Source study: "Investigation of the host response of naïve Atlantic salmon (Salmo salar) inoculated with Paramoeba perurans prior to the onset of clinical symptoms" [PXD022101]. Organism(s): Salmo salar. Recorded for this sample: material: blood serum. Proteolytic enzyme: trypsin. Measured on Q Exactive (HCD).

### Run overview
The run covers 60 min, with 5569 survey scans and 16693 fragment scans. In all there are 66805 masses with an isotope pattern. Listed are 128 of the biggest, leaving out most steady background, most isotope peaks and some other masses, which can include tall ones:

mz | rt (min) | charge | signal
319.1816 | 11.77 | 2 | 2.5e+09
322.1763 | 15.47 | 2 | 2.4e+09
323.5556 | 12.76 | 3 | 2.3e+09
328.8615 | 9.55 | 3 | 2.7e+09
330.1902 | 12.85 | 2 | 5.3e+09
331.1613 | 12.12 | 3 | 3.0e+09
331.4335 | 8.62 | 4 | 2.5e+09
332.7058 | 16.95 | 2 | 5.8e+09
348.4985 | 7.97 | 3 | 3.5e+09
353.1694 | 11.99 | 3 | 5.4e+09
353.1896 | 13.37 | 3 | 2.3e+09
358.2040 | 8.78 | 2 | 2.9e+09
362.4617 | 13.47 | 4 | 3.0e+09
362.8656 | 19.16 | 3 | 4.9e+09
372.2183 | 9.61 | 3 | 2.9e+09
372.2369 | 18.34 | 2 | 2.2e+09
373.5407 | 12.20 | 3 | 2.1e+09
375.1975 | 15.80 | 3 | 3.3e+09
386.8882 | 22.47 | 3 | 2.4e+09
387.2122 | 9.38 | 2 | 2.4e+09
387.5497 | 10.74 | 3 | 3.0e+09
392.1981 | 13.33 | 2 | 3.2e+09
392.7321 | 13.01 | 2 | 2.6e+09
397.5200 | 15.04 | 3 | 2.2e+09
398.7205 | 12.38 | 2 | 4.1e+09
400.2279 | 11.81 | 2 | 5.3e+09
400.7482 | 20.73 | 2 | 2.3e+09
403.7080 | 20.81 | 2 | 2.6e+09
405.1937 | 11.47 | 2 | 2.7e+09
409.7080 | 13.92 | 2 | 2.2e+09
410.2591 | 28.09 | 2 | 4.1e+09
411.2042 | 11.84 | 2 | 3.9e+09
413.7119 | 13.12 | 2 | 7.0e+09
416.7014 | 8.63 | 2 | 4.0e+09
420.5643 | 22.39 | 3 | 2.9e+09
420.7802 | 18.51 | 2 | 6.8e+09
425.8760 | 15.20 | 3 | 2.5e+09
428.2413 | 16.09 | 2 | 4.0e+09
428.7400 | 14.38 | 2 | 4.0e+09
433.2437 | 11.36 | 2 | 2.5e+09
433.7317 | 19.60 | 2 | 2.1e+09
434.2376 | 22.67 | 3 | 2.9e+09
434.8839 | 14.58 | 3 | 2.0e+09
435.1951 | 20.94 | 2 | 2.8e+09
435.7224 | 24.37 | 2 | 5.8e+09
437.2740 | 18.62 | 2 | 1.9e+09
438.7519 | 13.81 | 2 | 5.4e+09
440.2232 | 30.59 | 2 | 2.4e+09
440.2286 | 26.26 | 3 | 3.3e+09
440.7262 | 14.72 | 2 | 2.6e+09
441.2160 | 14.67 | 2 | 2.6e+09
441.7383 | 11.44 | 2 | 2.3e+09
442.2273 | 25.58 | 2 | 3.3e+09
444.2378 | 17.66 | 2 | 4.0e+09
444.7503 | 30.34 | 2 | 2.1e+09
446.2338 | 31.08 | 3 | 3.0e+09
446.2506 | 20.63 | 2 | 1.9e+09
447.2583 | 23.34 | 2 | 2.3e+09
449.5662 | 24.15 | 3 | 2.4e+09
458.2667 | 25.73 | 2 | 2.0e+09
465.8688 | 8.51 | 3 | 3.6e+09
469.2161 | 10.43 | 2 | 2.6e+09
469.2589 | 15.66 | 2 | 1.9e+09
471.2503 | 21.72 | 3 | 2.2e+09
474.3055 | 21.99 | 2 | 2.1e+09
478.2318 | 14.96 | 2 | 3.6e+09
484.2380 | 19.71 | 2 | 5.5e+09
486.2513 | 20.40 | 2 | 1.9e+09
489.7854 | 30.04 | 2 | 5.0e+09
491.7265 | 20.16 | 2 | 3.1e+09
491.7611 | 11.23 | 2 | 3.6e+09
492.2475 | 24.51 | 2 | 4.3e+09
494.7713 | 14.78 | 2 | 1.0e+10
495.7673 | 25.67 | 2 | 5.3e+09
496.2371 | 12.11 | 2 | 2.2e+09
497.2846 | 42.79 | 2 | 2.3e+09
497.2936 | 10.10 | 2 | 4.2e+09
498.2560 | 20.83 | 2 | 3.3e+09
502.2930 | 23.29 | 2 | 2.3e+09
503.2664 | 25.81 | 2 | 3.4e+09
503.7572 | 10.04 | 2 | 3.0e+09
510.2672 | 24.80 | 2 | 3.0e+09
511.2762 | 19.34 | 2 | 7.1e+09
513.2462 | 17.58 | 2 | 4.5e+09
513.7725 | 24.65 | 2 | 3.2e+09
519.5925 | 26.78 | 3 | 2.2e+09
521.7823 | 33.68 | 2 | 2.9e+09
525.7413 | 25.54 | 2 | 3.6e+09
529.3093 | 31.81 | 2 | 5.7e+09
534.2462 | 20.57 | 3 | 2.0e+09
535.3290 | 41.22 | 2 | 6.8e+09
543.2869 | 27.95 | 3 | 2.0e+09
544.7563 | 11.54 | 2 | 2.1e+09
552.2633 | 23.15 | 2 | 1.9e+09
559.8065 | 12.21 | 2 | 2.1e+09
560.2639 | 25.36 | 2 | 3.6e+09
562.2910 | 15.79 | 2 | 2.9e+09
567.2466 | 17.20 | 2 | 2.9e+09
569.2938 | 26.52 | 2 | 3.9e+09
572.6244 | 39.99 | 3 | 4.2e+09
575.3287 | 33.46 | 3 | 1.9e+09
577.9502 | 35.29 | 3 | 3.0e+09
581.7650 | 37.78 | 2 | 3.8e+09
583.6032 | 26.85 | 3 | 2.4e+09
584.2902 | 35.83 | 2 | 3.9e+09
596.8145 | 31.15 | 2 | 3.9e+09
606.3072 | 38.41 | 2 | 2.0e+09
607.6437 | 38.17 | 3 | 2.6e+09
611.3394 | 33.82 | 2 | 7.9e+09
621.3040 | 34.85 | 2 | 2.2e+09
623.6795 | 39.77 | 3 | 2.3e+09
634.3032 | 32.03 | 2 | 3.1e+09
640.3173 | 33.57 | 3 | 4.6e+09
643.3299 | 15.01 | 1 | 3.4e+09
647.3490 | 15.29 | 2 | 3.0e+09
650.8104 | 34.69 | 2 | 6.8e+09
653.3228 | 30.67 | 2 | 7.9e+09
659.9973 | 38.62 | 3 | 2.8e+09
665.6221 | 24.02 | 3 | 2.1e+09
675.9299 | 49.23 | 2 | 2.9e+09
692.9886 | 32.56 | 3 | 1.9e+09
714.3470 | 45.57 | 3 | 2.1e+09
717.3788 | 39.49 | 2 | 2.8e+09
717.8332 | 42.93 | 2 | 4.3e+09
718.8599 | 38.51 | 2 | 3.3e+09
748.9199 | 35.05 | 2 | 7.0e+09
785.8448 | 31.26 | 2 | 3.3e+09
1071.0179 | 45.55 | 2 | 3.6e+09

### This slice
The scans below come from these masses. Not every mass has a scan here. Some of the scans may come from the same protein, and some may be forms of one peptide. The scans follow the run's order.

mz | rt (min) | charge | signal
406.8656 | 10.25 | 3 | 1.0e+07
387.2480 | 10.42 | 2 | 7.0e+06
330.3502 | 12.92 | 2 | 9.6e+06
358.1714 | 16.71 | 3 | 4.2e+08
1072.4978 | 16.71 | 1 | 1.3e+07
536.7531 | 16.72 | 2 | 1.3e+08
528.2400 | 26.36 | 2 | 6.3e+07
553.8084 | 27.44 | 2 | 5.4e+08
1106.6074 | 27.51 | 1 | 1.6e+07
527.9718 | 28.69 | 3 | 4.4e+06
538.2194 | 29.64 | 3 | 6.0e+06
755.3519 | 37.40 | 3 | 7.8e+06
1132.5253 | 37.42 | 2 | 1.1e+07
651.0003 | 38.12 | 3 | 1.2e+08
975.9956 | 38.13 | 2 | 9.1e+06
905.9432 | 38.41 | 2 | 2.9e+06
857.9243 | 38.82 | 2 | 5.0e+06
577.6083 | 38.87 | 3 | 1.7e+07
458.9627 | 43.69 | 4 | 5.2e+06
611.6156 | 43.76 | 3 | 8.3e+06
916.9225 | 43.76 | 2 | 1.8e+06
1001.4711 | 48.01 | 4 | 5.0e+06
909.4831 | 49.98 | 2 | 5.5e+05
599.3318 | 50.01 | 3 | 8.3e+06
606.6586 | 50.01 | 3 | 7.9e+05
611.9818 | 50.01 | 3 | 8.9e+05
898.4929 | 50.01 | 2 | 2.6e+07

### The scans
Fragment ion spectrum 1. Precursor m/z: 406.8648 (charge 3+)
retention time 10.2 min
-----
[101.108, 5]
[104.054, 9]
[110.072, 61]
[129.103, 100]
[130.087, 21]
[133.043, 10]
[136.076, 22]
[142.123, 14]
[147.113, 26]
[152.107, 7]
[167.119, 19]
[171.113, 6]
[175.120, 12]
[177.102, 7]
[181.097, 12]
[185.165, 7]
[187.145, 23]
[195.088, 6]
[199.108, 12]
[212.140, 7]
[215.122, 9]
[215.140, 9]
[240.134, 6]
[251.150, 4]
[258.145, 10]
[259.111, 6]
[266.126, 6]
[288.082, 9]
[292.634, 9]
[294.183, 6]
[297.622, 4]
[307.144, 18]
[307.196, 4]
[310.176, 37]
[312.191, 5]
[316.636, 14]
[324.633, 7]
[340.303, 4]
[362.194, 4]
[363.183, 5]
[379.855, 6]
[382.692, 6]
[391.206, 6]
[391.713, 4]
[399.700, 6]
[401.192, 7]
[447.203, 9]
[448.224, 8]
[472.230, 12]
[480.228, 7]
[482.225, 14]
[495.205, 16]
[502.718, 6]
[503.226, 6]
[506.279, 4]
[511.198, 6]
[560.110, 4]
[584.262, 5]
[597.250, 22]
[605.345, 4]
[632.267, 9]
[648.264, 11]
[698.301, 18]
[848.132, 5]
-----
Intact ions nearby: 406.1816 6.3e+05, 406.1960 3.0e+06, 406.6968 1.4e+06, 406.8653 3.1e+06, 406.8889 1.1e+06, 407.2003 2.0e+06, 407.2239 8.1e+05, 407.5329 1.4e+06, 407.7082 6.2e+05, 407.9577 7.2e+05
Peak assignments:
- a1, 101.108
- M immonium, 104.054
- H immonium, 110.072
- y1-H2O, 129.103
- y1-NH3, 130.087
- C(cam) immonium, 133.043
- y1, 147.113
- b2-CH4SO, 212.140
- b2-NH3, 259.111
- internal PTI-H2O, 294.183
- y2, 307.144
- internal PTI, 312.191
- y5²⁺, 316.636
- b7-NH3²⁺, 382.692
- b7²⁺, 391.206
- parent-NH3³⁺, 401.192
- y8²⁺, 472.230
- y4, 495.205
- y5, 632.267
Best match: KM(+15.99)PTIHGMC(+57.02)K
Conf.: 0.99
From: Apolipoprotein B-100 isoform X1 (apobb.1, A0A1S3M8X5)

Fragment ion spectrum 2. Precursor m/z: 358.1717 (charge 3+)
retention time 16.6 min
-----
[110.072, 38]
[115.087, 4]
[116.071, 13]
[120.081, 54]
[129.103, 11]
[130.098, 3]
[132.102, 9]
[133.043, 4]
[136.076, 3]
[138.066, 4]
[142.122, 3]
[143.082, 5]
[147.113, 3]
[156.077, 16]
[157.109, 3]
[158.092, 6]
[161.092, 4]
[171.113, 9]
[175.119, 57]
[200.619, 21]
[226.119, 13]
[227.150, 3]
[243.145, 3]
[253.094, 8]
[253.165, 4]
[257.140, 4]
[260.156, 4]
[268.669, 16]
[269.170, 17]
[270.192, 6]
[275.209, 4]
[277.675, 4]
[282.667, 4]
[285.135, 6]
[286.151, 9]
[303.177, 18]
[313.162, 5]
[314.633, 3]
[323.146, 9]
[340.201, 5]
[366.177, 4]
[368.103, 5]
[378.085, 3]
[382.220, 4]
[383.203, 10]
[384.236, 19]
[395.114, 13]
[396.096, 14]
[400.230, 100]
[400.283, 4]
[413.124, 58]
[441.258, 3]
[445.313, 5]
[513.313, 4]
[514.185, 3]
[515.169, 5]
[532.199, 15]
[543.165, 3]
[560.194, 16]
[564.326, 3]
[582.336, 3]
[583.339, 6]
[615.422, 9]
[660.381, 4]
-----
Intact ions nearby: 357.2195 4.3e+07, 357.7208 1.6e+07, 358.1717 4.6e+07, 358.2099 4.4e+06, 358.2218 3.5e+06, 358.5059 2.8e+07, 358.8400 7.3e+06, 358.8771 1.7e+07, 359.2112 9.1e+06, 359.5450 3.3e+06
Peak assignments:
- H immonium, 110.072
- F immonium, 120.081
- a1, 133.043
- y1-H2O, 157.109
- y1-NH3, 158.092
- y1, 175.119
- y3²⁺, 200.619
- internal PQ, 226.119
- internal DH, 253.094
- internal HF-CO, 257.140
- internal HF, 285.135
- y2-NH3, 286.151
- y2, 303.177
- y3-H2O, 382.220
- y3-NH3, 383.203
- b3-H2O, 395.114
- y3, 400.230
- b3, 413.124
- y4, 513.313
- a4, 532.199
- b4, 560.194
- y5, 660.381
Best match: C(+57.02)DHFIPQR
Conf.: 0.99
From: Apolipoprotein B-100 isoform X1 (apobb.1, A0A1S3M8X5)

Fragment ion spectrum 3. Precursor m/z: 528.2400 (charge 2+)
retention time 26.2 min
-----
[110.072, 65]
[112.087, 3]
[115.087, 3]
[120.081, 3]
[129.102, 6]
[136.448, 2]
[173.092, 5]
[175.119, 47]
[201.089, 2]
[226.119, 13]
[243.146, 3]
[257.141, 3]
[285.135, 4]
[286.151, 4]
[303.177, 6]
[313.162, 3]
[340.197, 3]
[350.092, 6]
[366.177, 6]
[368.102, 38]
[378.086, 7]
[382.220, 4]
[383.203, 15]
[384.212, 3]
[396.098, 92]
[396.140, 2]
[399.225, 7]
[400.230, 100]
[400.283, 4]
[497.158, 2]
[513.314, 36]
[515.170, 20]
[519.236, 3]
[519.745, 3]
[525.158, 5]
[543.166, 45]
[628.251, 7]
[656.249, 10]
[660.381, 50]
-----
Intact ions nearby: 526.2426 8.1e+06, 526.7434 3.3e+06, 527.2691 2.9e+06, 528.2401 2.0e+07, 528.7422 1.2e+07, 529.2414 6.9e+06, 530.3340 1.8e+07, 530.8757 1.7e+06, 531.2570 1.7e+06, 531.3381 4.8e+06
Relative to scan 2, this peptide measures about 17.03 Da lighter. Recurring here: scan 2's y1, y2, y3, y4 and y5. Moved by the same mass: that scan's b3 to 396.098, b4 to 543.166.
Peak assignments:
- H immonium, 110.072
- R-NH3 immonium, 112.087
- F immonium, 120.081
- y1, 175.119
- internal PQ, 226.119
- internal HF-CO, 257.141
- internal HF, 285.135
- y2-NH3, 286.151
- y2, 303.177
- a3, 368.102
- b3-H2O, 378.086
- y3-H2O, 382.220
- y3-NH3, 383.203
- b3, 396.098
- y6²⁺, 399.225
- y3, 400.230
- y4, 513.314
- a4, 515.170
- parent-H2O²⁺, 519.236
- b4-H2O, 525.158
- b4, 543.166
- a5, 628.251
- b5, 656.249
- y5, 660.381
Best match: C(+39.99)DHFIPQR
Conf.: 0.75
From: Apolipoprotein B-100 isoform X1 (apobb.1, A0A1S3M8X5), if the peptide is right

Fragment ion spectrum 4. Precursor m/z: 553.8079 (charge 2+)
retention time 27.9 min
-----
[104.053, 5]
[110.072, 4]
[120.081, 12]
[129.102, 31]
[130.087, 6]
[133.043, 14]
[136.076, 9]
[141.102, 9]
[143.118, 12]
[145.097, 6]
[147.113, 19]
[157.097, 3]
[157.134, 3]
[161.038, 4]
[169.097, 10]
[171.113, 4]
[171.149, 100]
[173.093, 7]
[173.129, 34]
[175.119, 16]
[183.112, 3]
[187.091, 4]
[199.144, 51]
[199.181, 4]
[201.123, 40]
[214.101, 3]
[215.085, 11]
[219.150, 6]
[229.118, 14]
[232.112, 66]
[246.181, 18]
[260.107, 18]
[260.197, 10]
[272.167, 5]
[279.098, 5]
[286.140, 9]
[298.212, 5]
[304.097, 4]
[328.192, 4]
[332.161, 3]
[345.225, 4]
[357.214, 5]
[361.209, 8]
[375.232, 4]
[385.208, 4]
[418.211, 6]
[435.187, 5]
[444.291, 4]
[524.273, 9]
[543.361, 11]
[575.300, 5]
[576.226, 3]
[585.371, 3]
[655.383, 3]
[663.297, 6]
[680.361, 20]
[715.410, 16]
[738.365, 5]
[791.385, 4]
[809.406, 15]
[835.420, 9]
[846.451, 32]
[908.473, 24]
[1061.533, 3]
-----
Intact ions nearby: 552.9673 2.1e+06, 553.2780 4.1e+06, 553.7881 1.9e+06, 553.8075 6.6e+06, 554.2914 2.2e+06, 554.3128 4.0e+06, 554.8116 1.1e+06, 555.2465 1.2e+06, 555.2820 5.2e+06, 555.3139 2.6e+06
Peak assignments:
- y1-H2O, 129.102
- y1-NH3, 130.087
- Y immonium, 136.076
- y1, 147.113
- a2, 171.149
- b2, 199.144
- y2, 246.181
- internal VEG, 286.140
- b3, 298.212
- y3, 361.209
- internal VVEG, 385.208
- internal GVYD, 435.187
- y4, 524.273
- y6, 680.361
- y7, 809.406
- y8, 908.473
Best match: VVVEGVYDVK
Conf.: 0.99
From: Apolipoprotein B-100 isoform X1 (apobb.1, A0A1S3M8X5)

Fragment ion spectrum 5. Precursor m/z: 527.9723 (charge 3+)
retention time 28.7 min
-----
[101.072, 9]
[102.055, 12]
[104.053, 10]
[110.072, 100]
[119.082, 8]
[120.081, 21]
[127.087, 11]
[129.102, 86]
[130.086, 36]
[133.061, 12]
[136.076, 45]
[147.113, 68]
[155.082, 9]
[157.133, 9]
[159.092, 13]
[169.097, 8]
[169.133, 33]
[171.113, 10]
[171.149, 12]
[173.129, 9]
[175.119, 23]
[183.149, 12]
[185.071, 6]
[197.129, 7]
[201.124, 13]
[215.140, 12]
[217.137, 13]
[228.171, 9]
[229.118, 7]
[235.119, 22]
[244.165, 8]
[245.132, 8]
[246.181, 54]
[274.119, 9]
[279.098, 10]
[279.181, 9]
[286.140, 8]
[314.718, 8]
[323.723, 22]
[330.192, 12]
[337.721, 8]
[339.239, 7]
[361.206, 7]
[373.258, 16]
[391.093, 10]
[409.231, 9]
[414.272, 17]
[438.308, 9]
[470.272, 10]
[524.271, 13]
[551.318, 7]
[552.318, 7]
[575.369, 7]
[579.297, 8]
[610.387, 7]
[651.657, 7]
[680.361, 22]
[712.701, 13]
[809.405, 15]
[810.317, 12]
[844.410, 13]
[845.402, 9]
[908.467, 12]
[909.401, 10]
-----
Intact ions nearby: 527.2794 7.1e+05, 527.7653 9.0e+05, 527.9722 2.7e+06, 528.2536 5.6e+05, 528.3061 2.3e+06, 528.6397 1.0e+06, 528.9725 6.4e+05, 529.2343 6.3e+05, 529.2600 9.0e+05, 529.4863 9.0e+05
Against scan 4, the neutral mass is about 475.29 Da heavier. Shared peaks include scan 4's y1, y2, y3, y4, y6, y7 and y8.
Peak assignments:
- E immonium, 102.055
- H immonium, 110.072
- y1-H2O, 129.102
- y1-NH3, 130.086
- Y immonium, 136.076
- y1, 147.113
- internal VE-CO, 201.124
- y2-H2O, 228.171
- internal VE, 229.118
- b2, 235.119
- y2, 246.181
- internal YD, 279.098
- b5-H2O²⁺, 279.181
- internal VEG, 286.140
- b3-H2O, 330.192
- b6²⁺, 337.721
- internal PLK, 339.239
- y3, 361.206
- internal PLKV, 438.308
- y4, 524.271
- b5, 575.369
- y6, 680.361
- y7, 809.405
- y8, 908.467
Best match: HPLKVVVEGVYDVK
Conf.: 0.99
From: Apolipoprotein B-100 isoform X1 (apobb.1, A0A1S3M8X5)

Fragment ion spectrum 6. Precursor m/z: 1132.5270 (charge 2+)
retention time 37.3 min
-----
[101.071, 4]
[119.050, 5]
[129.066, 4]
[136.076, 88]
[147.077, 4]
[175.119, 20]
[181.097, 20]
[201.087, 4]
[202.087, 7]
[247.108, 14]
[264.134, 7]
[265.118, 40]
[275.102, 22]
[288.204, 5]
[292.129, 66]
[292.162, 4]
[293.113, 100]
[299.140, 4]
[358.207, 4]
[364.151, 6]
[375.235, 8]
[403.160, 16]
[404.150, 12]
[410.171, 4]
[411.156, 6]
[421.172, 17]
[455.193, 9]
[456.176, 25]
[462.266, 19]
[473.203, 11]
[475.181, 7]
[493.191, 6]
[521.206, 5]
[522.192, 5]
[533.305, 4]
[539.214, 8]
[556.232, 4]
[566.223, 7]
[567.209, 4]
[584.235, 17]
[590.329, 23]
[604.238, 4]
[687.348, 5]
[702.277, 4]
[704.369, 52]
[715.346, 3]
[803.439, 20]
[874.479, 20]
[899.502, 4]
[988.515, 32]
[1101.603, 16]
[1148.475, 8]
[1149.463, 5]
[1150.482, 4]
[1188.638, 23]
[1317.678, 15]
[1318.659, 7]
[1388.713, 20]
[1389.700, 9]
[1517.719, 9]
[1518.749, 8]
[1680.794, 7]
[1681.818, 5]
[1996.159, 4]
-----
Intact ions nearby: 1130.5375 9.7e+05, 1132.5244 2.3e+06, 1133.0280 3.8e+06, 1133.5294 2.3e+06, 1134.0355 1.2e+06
Peak assignments:
- Q immonium, 101.071
- internal GA, 129.066
- Y immonium, 136.076
- y1, 175.119
- internal EA, 201.087
- internal YQ-CO, 264.134
- a2, 265.118
- b2-H2O, 275.102
- y2, 288.204
- internal YQ, 292.129
- b2, 293.113
- y3-NH3, 358.207
- internal YEA, 364.151
- y3, 375.235
- internal EYQ-H2O, 403.160
- internal EYQ, 421.172
- internal YQY, 455.193
- b3, 456.176
- y4, 462.266
- internal YEAE, 493.191
- y5, 533.305
- b4-H2O, 566.223
- b4-NH3, 567.209
- b4, 584.235
- y6, 590.329
- y7-NH3, 687.348
- y7, 704.369
- y8, 803.439
- y9, 874.479
- y10, 988.515
- y11, 1101.603
- y12, 1188.638
- y13, 1317.678
- y14, 1388.713
Best match: YEYQYEAESLNAVNGASSLR
Conf.: 0.99
From: Apolipoprotein B-100 isoform X1 (apobb.1, A0A1S3M8X5)

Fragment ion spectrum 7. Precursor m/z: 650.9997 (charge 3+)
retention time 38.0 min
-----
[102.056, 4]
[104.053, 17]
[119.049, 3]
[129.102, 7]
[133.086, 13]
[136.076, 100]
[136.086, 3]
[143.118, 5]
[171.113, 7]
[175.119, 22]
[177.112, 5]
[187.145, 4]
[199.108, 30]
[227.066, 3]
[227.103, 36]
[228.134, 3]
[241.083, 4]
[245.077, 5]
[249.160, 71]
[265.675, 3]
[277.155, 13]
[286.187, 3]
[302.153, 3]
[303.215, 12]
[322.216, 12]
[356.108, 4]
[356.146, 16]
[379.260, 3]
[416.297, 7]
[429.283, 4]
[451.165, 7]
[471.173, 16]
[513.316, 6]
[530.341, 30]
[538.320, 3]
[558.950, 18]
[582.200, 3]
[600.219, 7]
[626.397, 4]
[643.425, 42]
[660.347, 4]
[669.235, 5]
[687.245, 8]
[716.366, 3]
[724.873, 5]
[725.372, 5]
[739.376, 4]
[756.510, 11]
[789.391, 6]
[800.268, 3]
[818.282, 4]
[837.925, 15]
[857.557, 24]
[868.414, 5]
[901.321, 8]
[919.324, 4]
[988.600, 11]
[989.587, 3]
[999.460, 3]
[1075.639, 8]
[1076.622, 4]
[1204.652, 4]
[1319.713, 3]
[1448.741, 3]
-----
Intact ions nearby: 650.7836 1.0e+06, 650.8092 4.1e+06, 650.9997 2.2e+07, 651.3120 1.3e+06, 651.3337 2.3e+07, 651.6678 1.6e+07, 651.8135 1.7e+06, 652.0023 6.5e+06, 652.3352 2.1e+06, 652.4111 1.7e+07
Peak assignments:
- E immonium, 102.056
- M immonium, 104.053
- Y immonium, 136.076
- y1, 175.119
- internal PE-CO, 199.108
- internal ED-H2O, 227.066
- internal PE, 227.103
- internal LN, 228.134
- internal ED, 245.077
- a2, 249.160
- y4²⁺, 265.675
- b2, 277.155
- y2-NH3, 286.187
- y2, 303.215
- y5²⁺, 322.216
- internal PEE, 356.146
- y3, 416.297
- y7²⁺, 429.283
- internal PEED, 471.173
- y4-NH3, 513.316
- y4, 530.341
- y9²⁺, 538.320
- y14³⁺, 558.950
- internal PEEDE, 600.219
- y5-NH3, 626.397
- y5, 643.425
- y11²⁺, 660.347
- internal PEEDES, 687.245
- y12-NH3²⁺, 716.366
- y12²⁺, 724.873
- y12²⁺ isotope, 725.372
- y6, 756.510
- y13²⁺, 789.391
- y14²⁺, 837.925
- y7, 857.557
- y8, 988.600
- y9, 1075.639
- y11, 1319.713
- y12, 1448.741
Best match: LYPEEDESMTILNIKR
Conf.: 0.99
From: Apolipoprotein B-100 isoform X1 (apobb.1, A0A1S3M8X5)

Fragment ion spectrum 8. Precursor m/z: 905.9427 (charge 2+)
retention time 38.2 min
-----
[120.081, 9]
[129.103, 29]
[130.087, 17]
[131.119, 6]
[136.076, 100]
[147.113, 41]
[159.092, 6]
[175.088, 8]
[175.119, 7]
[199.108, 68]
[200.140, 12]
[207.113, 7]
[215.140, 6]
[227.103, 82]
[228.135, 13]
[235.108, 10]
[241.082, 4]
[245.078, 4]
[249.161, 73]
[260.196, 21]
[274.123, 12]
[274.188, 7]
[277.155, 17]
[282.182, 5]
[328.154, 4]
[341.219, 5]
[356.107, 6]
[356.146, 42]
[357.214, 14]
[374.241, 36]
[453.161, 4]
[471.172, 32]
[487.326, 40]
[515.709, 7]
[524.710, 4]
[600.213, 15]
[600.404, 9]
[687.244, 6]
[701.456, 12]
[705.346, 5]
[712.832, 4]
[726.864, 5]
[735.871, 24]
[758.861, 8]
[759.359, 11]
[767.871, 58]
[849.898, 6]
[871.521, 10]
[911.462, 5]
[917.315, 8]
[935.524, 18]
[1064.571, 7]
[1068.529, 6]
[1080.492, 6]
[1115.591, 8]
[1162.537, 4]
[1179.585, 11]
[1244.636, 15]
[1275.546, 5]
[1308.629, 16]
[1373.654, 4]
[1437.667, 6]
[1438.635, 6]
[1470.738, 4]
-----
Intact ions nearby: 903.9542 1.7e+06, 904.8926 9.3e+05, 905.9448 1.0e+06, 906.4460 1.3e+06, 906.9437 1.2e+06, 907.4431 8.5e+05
Compared with scan 7, the neutral mass is about 140.11 Da lighter. The peaks in common include that scan's b2. Shifted by that mass, divided by the ion's charge: that scan's y9 to 935.524 (y8 here), y11 to 1179.585 (y10 here), y12 to 1308.629 (y11 here), y14²⁺ to 767.871 (y13²⁺ here).
Peak assignments:
- y1-H2O, 129.103
- y1-NH3, 130.087
- Y immonium, 136.076
- y1, 147.113
- internal PE-CO, 199.108
- internal LN-CO, 200.140
- internal TI, 215.140
- internal PE, 227.103
- internal LN, 228.135
- internal ED, 245.078
- a2, 249.161
- y2, 260.196
- b2, 277.155
- internal ILN, 341.219
- internal PEE, 356.146
- y3-NH3, 357.214
- y3, 374.241
- internal PEED, 471.172
- y4, 487.326
- internal PEEDE, 600.213
- y5, 600.404
- internal PEEDES, 687.244
- y6, 701.456
- y13-CH4SO²⁺, 735.871
- y13-H2O²⁺, 758.861
- y13-NH3²⁺, 759.359
- y13²⁺, 767.871
- y8-CH4SO, 871.521
- y8, 935.524
- y9, 1064.571
- y10-CH4SO, 1115.591
- y10, 1179.585
- y11-CH4SO, 1244.636
- y11, 1308.629
- b12-CH4SO, 1373.654
- b12, 1437.667
- y13-CH4SO, 1470.738
Best match: LYPEEDESM(+15.99)TILNIK
Conf.: 0.99
From: Apolipoprotein B-100 isoform X1 (apobb.1, A0A1S3M8X5)

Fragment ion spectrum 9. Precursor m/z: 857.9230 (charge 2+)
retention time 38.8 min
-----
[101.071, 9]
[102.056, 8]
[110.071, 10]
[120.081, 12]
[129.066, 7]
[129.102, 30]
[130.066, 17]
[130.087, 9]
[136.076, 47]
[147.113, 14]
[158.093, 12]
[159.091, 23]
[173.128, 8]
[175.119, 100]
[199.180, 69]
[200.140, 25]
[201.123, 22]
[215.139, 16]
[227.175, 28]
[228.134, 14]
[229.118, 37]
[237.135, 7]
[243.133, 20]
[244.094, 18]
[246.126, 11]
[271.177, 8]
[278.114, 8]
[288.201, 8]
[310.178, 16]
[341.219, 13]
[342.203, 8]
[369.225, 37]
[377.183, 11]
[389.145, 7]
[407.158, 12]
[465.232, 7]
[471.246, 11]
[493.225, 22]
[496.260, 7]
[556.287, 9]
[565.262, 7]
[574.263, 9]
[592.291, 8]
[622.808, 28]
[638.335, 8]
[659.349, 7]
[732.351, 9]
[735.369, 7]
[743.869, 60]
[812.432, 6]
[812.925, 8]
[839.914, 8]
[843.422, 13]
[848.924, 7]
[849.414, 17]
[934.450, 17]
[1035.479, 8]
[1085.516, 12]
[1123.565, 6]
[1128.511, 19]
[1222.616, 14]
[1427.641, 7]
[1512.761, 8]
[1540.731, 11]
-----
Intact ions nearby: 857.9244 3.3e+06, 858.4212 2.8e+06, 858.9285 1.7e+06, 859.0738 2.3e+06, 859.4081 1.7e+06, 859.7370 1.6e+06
Peak assignments:
- Q immonium, 101.071
- E immonium, 102.056
- Y immonium, 136.076
- y1-NH3, 158.093
- y1, 175.119
- a2, 201.123
- b2, 229.118
- y2-NH3, 271.177
- y2, 288.201
- b3, 342.203
- a4, 465.232
- b4, 493.225
- b5, 592.291
- y12-NH3²⁺, 735.369
- y12²⁺, 743.869
- parent-H2O²⁺, 848.924
- parent-NH3²⁺, 849.414
- y9, 1123.565
- y10, 1222.616
- b12, 1427.641
- b13, 1540.731
Best match: VEIEVPQSC(+57.02)SYILR, carrying a sodium ion in place of a proton (+21.982 Da) at an undetermined site
Conf.: 0.40
From: Apolipoprotein B-100 isoform X1 (apobb.1, A0A1S3M8X5), if the peptide is right

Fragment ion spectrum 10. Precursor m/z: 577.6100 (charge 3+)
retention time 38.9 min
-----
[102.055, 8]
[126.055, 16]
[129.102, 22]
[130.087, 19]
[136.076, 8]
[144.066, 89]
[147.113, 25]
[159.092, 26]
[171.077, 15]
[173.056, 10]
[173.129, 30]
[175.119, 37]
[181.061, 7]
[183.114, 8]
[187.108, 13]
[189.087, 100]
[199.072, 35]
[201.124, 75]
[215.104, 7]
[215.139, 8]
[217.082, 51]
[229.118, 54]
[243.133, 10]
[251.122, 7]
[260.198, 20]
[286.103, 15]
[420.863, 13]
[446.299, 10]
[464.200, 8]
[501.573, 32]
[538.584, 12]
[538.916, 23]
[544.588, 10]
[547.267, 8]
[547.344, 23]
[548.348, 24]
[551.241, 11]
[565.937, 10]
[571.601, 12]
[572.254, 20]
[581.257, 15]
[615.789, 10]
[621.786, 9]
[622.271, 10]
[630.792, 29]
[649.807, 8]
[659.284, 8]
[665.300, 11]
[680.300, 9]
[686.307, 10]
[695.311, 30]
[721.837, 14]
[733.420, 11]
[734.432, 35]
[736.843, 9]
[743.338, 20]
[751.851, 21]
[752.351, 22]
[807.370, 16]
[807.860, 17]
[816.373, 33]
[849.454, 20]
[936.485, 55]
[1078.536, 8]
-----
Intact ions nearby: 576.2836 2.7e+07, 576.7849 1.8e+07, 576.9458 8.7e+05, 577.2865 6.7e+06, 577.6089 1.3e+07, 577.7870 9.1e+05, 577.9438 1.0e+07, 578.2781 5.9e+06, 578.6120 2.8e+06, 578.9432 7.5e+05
Peak assignments: none made
Best match: not identified

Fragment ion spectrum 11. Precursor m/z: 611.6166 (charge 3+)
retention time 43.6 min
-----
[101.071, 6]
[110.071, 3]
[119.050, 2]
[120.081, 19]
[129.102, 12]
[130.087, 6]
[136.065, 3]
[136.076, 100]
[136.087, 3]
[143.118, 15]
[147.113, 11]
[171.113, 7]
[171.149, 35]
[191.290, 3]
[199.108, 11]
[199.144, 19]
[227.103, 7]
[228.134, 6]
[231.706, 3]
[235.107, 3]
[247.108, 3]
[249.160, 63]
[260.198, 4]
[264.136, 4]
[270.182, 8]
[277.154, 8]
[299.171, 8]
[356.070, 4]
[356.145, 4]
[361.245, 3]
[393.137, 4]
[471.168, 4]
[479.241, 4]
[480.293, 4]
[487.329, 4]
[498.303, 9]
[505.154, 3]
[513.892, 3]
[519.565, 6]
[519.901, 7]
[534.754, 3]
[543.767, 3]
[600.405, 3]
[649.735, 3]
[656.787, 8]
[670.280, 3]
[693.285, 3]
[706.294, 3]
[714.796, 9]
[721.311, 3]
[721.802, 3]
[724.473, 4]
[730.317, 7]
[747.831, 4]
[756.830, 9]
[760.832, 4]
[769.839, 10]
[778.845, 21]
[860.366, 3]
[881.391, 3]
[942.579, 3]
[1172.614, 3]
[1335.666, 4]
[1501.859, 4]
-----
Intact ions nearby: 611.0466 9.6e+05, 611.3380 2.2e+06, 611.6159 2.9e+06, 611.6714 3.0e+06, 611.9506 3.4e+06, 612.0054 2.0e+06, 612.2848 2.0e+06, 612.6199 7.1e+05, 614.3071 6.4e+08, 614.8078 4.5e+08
Relative to scan 8, this peptide measures about 21.96 Da heavier. Recurring here: that scan's b2, y1, y2, y4 and y5. Moved by the same mass, divided by the ion's charge: that scan's y13²⁺ to 778.845.
Peak assignments:
- y1-H2O, 129.102
- y1-NH3, 130.087
- Y immonium, 136.076
- y1, 147.113
- internal PE-CO, 199.108
- internal PE, 227.103
- internal LN, 228.134
- a2, 249.160
- y2, 260.198
- b2, 277.154
- internal PEE, 356.145
- internal PEED, 471.168
- y4, 487.329
- y13³⁺, 519.565
- y13³⁺ isotope, 519.901
- y9-H2O²⁺, 534.754
- y9²⁺, 543.767
- y5, 600.405
- y11-H2O²⁺, 656.787
- y12-H2O²⁺, 721.311
- y12-NH3²⁺, 721.802
- y12²⁺, 730.317
- y13-H2O²⁺, 769.839
- y13²⁺, 778.845
- y14²⁺, 860.366
Best match: LYPEEDESMTILNIK and a potassium ion in place of a proton (+37.956 Da), position not fixed by the fragments
Conf.: 0.90
From: Apolipoprotein B-100 isoform X1 (apobb.1, A0A1S3M8X5)

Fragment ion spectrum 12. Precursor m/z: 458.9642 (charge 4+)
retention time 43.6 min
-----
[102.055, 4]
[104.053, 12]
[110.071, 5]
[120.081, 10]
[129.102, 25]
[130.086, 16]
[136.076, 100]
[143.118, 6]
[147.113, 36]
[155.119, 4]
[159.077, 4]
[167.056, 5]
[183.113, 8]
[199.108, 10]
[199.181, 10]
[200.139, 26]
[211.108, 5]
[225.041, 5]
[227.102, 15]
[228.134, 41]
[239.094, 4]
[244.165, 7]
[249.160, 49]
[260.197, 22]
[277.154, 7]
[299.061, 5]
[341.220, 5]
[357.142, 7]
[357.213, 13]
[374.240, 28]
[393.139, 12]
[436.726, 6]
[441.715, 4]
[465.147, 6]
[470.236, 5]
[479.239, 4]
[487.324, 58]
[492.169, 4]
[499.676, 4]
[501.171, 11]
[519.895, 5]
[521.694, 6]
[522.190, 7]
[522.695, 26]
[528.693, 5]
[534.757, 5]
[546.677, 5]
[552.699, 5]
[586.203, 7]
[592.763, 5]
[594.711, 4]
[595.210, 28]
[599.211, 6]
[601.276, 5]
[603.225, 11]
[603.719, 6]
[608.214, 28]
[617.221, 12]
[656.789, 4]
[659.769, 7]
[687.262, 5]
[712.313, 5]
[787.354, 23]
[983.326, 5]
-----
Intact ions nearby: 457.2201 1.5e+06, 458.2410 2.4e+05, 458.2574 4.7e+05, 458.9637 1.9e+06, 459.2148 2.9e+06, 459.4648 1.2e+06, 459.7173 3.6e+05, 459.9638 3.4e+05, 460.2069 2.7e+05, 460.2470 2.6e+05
Peak assignments:
- E immonium, 102.055
- M immonium, 104.053
- y1-H2O, 129.102
- y1-NH3, 130.086
- Y immonium, 136.076
- y1, 147.113
- internal PE-CO, 199.108
- internal LN-CO, 200.139
- internal PE, 227.102
- internal LN, 228.134
- y4²⁺, 244.165
- a2, 249.160
- y2, 260.197
- b2, 277.154
- internal ILN, 341.220
- y3-NH3, 357.213
- y3, 374.240
- y4, 487.324
- y10-NH3²⁺, 592.763
- y10²⁺, 601.276
- y11-H2O²⁺, 656.789
- b8-H2O, 983.326
Best match: LYPEEDESMTILNIK, carrying a calcium ion in place of two protons (+37.947 Da) at an undetermined site
Conf.: 0.40
From: Apolipoprotein B-100 isoform X1 (apobb.1, A0A1S3M8X5), if the peptide is right

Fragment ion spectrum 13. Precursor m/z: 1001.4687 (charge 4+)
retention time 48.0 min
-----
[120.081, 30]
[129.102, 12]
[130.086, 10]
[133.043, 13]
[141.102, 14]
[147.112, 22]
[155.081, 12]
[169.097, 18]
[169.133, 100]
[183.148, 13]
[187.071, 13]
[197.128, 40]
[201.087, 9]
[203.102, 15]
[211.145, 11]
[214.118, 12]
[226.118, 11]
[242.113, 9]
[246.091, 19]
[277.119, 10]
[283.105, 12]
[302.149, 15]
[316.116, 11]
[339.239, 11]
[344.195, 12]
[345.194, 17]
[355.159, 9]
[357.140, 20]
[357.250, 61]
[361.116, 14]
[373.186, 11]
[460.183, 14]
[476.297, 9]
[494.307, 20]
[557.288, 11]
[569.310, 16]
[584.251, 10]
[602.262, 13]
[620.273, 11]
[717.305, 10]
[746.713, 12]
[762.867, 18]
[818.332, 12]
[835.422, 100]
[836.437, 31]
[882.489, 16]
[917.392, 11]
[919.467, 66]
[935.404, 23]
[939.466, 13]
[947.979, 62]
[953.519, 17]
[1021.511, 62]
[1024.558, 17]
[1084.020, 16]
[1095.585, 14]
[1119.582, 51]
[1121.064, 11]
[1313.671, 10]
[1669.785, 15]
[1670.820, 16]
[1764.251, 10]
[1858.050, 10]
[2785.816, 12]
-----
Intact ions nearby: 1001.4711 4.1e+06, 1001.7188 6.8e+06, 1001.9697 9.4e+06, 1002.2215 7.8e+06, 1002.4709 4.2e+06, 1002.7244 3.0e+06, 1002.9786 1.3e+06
Peak assignments:
- F immonium, 120.081
- y1-H2O, 129.102
- y1-NH3, 130.086
- C(cam) immonium, 133.043
- internal PA-CO, 141.102
- y1, 147.112
- internal GP, 155.081
- internal PA, 169.097
- internal PV-CO, 169.133
- internal PL-CO, 183.148
- internal DA, 187.071
- internal PV, 197.128
- internal AE, 201.087
- b2, 203.102
- internal PL, 211.145
- internal VN, 214.118
- internal GPA, 226.118
- b3-H2O, 242.113
- internal NM, 246.091
- internal FGP, 302.149
- internal DAE, 316.116
- y3-H2O, 339.239
- internal PVF, 344.195
- internal PGSD, 357.140
- y3, 357.250
- internal NMD, 361.116
- internal FGPA, 373.186
- internal VNMD, 460.183
- y4-H2O, 476.297
- y4, 494.307
- y16³⁺, 557.288
- internal PVFGPA, 569.310
- b6-H2O, 602.262
- b6, 620.273
- y22³⁺, 746.713
- b8-H2O, 818.332
- y16²⁺, 835.422
- y7, 882.489
- b9-H2O, 917.392
- y18²⁺, 919.467
- b9, 935.404
- y19-NH3²⁺, 939.466
- y19²⁺, 947.979
- y8, 953.519
- y20²⁺, 1021.511
- y9, 1024.558
- y10, 1095.585
- y22²⁺, 1119.582
Best match: TTGC(+57.02)SLSEVVNMDAEGNPVFGPAPGSDAFAAAMEKHPLK
Conf.: 0.90
From: Apolipoprotein B-100 isoform X1 (apobb.1, A0A1S3M8X5)

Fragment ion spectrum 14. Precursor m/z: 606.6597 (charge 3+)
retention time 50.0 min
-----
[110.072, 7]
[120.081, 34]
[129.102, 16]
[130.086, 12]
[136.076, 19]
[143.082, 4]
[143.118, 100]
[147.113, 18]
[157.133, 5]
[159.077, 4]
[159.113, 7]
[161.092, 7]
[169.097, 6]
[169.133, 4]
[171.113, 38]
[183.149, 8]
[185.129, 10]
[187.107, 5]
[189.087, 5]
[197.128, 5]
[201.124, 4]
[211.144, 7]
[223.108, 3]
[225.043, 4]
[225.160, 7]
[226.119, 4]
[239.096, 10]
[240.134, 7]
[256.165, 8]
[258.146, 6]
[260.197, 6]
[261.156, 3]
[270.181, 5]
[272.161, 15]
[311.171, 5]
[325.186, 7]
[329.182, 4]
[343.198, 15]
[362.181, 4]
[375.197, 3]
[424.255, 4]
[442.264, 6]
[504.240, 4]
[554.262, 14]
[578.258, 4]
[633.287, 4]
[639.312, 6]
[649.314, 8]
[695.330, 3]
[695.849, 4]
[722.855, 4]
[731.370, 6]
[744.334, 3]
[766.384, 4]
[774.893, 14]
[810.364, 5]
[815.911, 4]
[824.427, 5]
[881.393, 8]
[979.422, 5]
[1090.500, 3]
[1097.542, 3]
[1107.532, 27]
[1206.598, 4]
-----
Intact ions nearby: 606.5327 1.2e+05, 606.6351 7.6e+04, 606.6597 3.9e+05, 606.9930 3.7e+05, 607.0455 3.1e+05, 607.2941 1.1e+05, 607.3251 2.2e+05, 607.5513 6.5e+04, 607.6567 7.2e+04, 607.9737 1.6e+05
Peak assignments:
- y1-H2O, 129.102
- y1-NH3, 130.086
- a2, 143.118
- y1, 147.113
- internal AL-CO, 157.133
- internal SA, 159.077
- internal VS-CO, 159.113
- internal VS-H2O, 169.097
- internal VP-CO, 169.133
- b2, 171.113
- internal PL-CO, 183.149
- internal AL, 185.129
- internal VS, 187.107
- internal VP, 197.128
- internal PL, 211.144
- internal VSA-H2O, 240.134
- internal ALA, 256.165
- internal VSA, 258.146
- y2, 261.156
- b3, 270.181
- internal SAL, 272.161
- internal SALA, 343.198
- y3, 375.197
- y4, 504.240
- y9²⁺, 554.262
- y5, 633.287
- y11²⁺, 639.312
- y13-NH3²⁺, 722.855
- y13²⁺, 731.370
- y14-NH3²⁺, 766.384
- y14²⁺, 774.893
- y15-NH3²⁺, 815.911
- y15²⁺, 824.427
- y9-NH3, 1090.500
- y9, 1107.532
- y10, 1206.598
Best match: GIVSALAVPLLEEENNK with a sodium ion in place of a proton (+21.982 Da) (unlocalised)
Conf.: 0.90
From: Apolipoprotein B-100 isoform X1 (apobb.1, A0A1S3M8X5)

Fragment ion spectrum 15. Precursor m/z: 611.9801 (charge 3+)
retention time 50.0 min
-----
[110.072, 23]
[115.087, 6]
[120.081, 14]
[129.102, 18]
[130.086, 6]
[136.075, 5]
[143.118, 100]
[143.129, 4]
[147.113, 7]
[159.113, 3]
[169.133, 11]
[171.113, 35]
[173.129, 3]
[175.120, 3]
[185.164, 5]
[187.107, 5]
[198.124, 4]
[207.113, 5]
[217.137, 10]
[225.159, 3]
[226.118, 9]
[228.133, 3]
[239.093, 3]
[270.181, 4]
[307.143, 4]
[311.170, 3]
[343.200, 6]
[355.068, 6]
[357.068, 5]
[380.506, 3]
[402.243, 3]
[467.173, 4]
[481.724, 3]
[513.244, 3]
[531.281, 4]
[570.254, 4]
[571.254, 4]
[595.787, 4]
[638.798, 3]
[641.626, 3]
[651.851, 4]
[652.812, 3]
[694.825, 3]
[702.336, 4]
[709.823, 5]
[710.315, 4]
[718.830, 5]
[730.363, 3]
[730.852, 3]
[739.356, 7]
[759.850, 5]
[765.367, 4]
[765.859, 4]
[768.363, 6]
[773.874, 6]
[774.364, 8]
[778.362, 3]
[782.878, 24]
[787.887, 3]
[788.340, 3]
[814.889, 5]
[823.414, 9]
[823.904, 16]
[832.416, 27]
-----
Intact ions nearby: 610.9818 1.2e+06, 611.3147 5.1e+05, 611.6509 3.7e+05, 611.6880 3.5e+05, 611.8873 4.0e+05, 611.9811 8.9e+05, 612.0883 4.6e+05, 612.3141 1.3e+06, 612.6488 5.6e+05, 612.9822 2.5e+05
Peak assignments: none made
Best match: no confident match

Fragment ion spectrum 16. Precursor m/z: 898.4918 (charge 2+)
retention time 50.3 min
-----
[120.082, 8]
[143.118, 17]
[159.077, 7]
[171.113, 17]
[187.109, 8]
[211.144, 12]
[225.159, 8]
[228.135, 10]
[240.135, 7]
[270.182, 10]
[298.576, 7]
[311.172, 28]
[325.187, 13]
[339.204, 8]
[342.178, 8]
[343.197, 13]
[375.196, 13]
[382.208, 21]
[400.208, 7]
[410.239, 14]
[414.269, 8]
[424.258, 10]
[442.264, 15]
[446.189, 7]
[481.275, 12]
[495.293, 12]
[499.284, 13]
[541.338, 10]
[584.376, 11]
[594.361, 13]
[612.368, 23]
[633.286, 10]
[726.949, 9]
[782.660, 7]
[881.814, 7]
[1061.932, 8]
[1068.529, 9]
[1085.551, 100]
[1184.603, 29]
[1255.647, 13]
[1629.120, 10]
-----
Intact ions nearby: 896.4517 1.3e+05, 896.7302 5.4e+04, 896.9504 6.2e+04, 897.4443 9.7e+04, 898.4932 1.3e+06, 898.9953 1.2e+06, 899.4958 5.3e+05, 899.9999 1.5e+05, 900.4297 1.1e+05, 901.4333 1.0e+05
Against scan 14, the neutral mass is about 21.99 Da lighter. Recurring here: scan 14's b2, b3, y3 and y5. Shifted by that mass: scan 14's y9 to 1085.551, y10 to 1184.603.
Peak assignments:
- a2, 143.118
- internal SA, 159.077
- b2, 171.113
- internal VS, 187.109
- internal PL, 211.144
- b3, 270.182
- b4-H2O, 339.204
- internal SALA, 343.197
- y3, 375.196
- b5-H2O, 410.239
- b6, 541.338
- a7, 584.376
- b7-H2O, 594.361
- b7, 612.368
- y5, 633.286
- y9-NH3, 1068.529
- y9, 1085.551
- y10, 1184.603
- y11, 1255.647
Best match: GIVSALAVPLLEEENNK
Conf.: 0.90
From: Apolipoprotein B-100 isoform X1 (apobb.1, A0A1S3M8X5)

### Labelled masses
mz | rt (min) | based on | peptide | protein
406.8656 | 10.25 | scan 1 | KM(+15.99)PTIHGMC(+57.02)K | apobb.1
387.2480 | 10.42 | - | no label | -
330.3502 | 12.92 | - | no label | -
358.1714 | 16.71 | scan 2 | C(+57.02)DHFIPQR | apobb.1
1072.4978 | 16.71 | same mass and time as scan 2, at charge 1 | C(+57.02)DHFIPQR | apobb.1
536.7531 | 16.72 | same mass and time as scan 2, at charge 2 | C(+57.02)DHFIPQR | apobb.1
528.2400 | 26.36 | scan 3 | C(+39.99)DHFIPQR (uncertain) | apobb.1, if the peptide is right
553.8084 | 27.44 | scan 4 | VVVEGVYDVK | apobb.1
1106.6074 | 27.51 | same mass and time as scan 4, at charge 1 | VVVEGVYDVK | apobb.1
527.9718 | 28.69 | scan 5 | HPLKVVVEGVYDVK | apobb.1
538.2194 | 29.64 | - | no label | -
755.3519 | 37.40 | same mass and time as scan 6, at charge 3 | YEYQYEAESLNAVNGASSLR | apobb.1
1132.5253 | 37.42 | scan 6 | YEYQYEAESLNAVNGASSLR | apobb.1
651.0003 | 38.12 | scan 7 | LYPEEDESMTILNIKR | apobb.1
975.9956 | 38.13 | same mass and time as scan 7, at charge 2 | LYPEEDESMTILNIKR | apobb.1
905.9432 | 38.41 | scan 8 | LYPEEDESM(+15.99)TILNIK | apobb.1
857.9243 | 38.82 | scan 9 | VEIEVPQSC(+57.02)SYILR with a sodium ion in place of a proton (+21.982 Da) (unlocalised) (only a guess) | apobb.1, if the peptide is right
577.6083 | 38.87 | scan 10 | no label | -
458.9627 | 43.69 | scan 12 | LYPEEDESMTILNIK with a calcium ion in place of two protons (+37.947 Da) (unlocalised) (only a guess) | apobb.1, if the peptide is right
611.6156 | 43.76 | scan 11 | LYPEEDESMTILNIK, carrying a potassium ion in place of a proton (+37.956 Da) at an undetermined site | apobb.1
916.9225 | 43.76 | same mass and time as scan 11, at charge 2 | LYPEEDESMTILNIK, carrying a potassium ion in place of a proton (+37.956 Da) at an undetermined site | apobb.1
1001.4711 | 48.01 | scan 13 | TTGC(+57.02)SLSEVVNMDAEGNPVFGPAPGSDAFAAAMEKHPLK | apobb.1
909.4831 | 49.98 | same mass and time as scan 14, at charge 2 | GIVSALAVPLLEEENNK plus a sodium ion in place of a proton (+21.982 Da), site not determined | apobb.1
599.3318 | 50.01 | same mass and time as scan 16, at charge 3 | GIVSALAVPLLEEENNK | apobb.1
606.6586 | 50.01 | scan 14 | GIVSALAVPLLEEENNK, carrying a sodium ion in place of a proton (+21.982 Da) at an undetermined site | apobb.1
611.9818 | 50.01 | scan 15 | no label | -
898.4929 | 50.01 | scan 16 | GIVSALAVPLLEEENNK | apobb.1

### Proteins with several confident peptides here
- Scans 1, 2, 4, 5, 6, 7, 8, 11, 13, 14 and 16: 9 peptides of Apolipoprotein B-100 isoform X1 (apobb.1, A0A1S3M8X5). These scans cover residues 43-62, 85-176 and 200-207 of its 3630 residues. Scans 3, 9 and 12 may belong here too.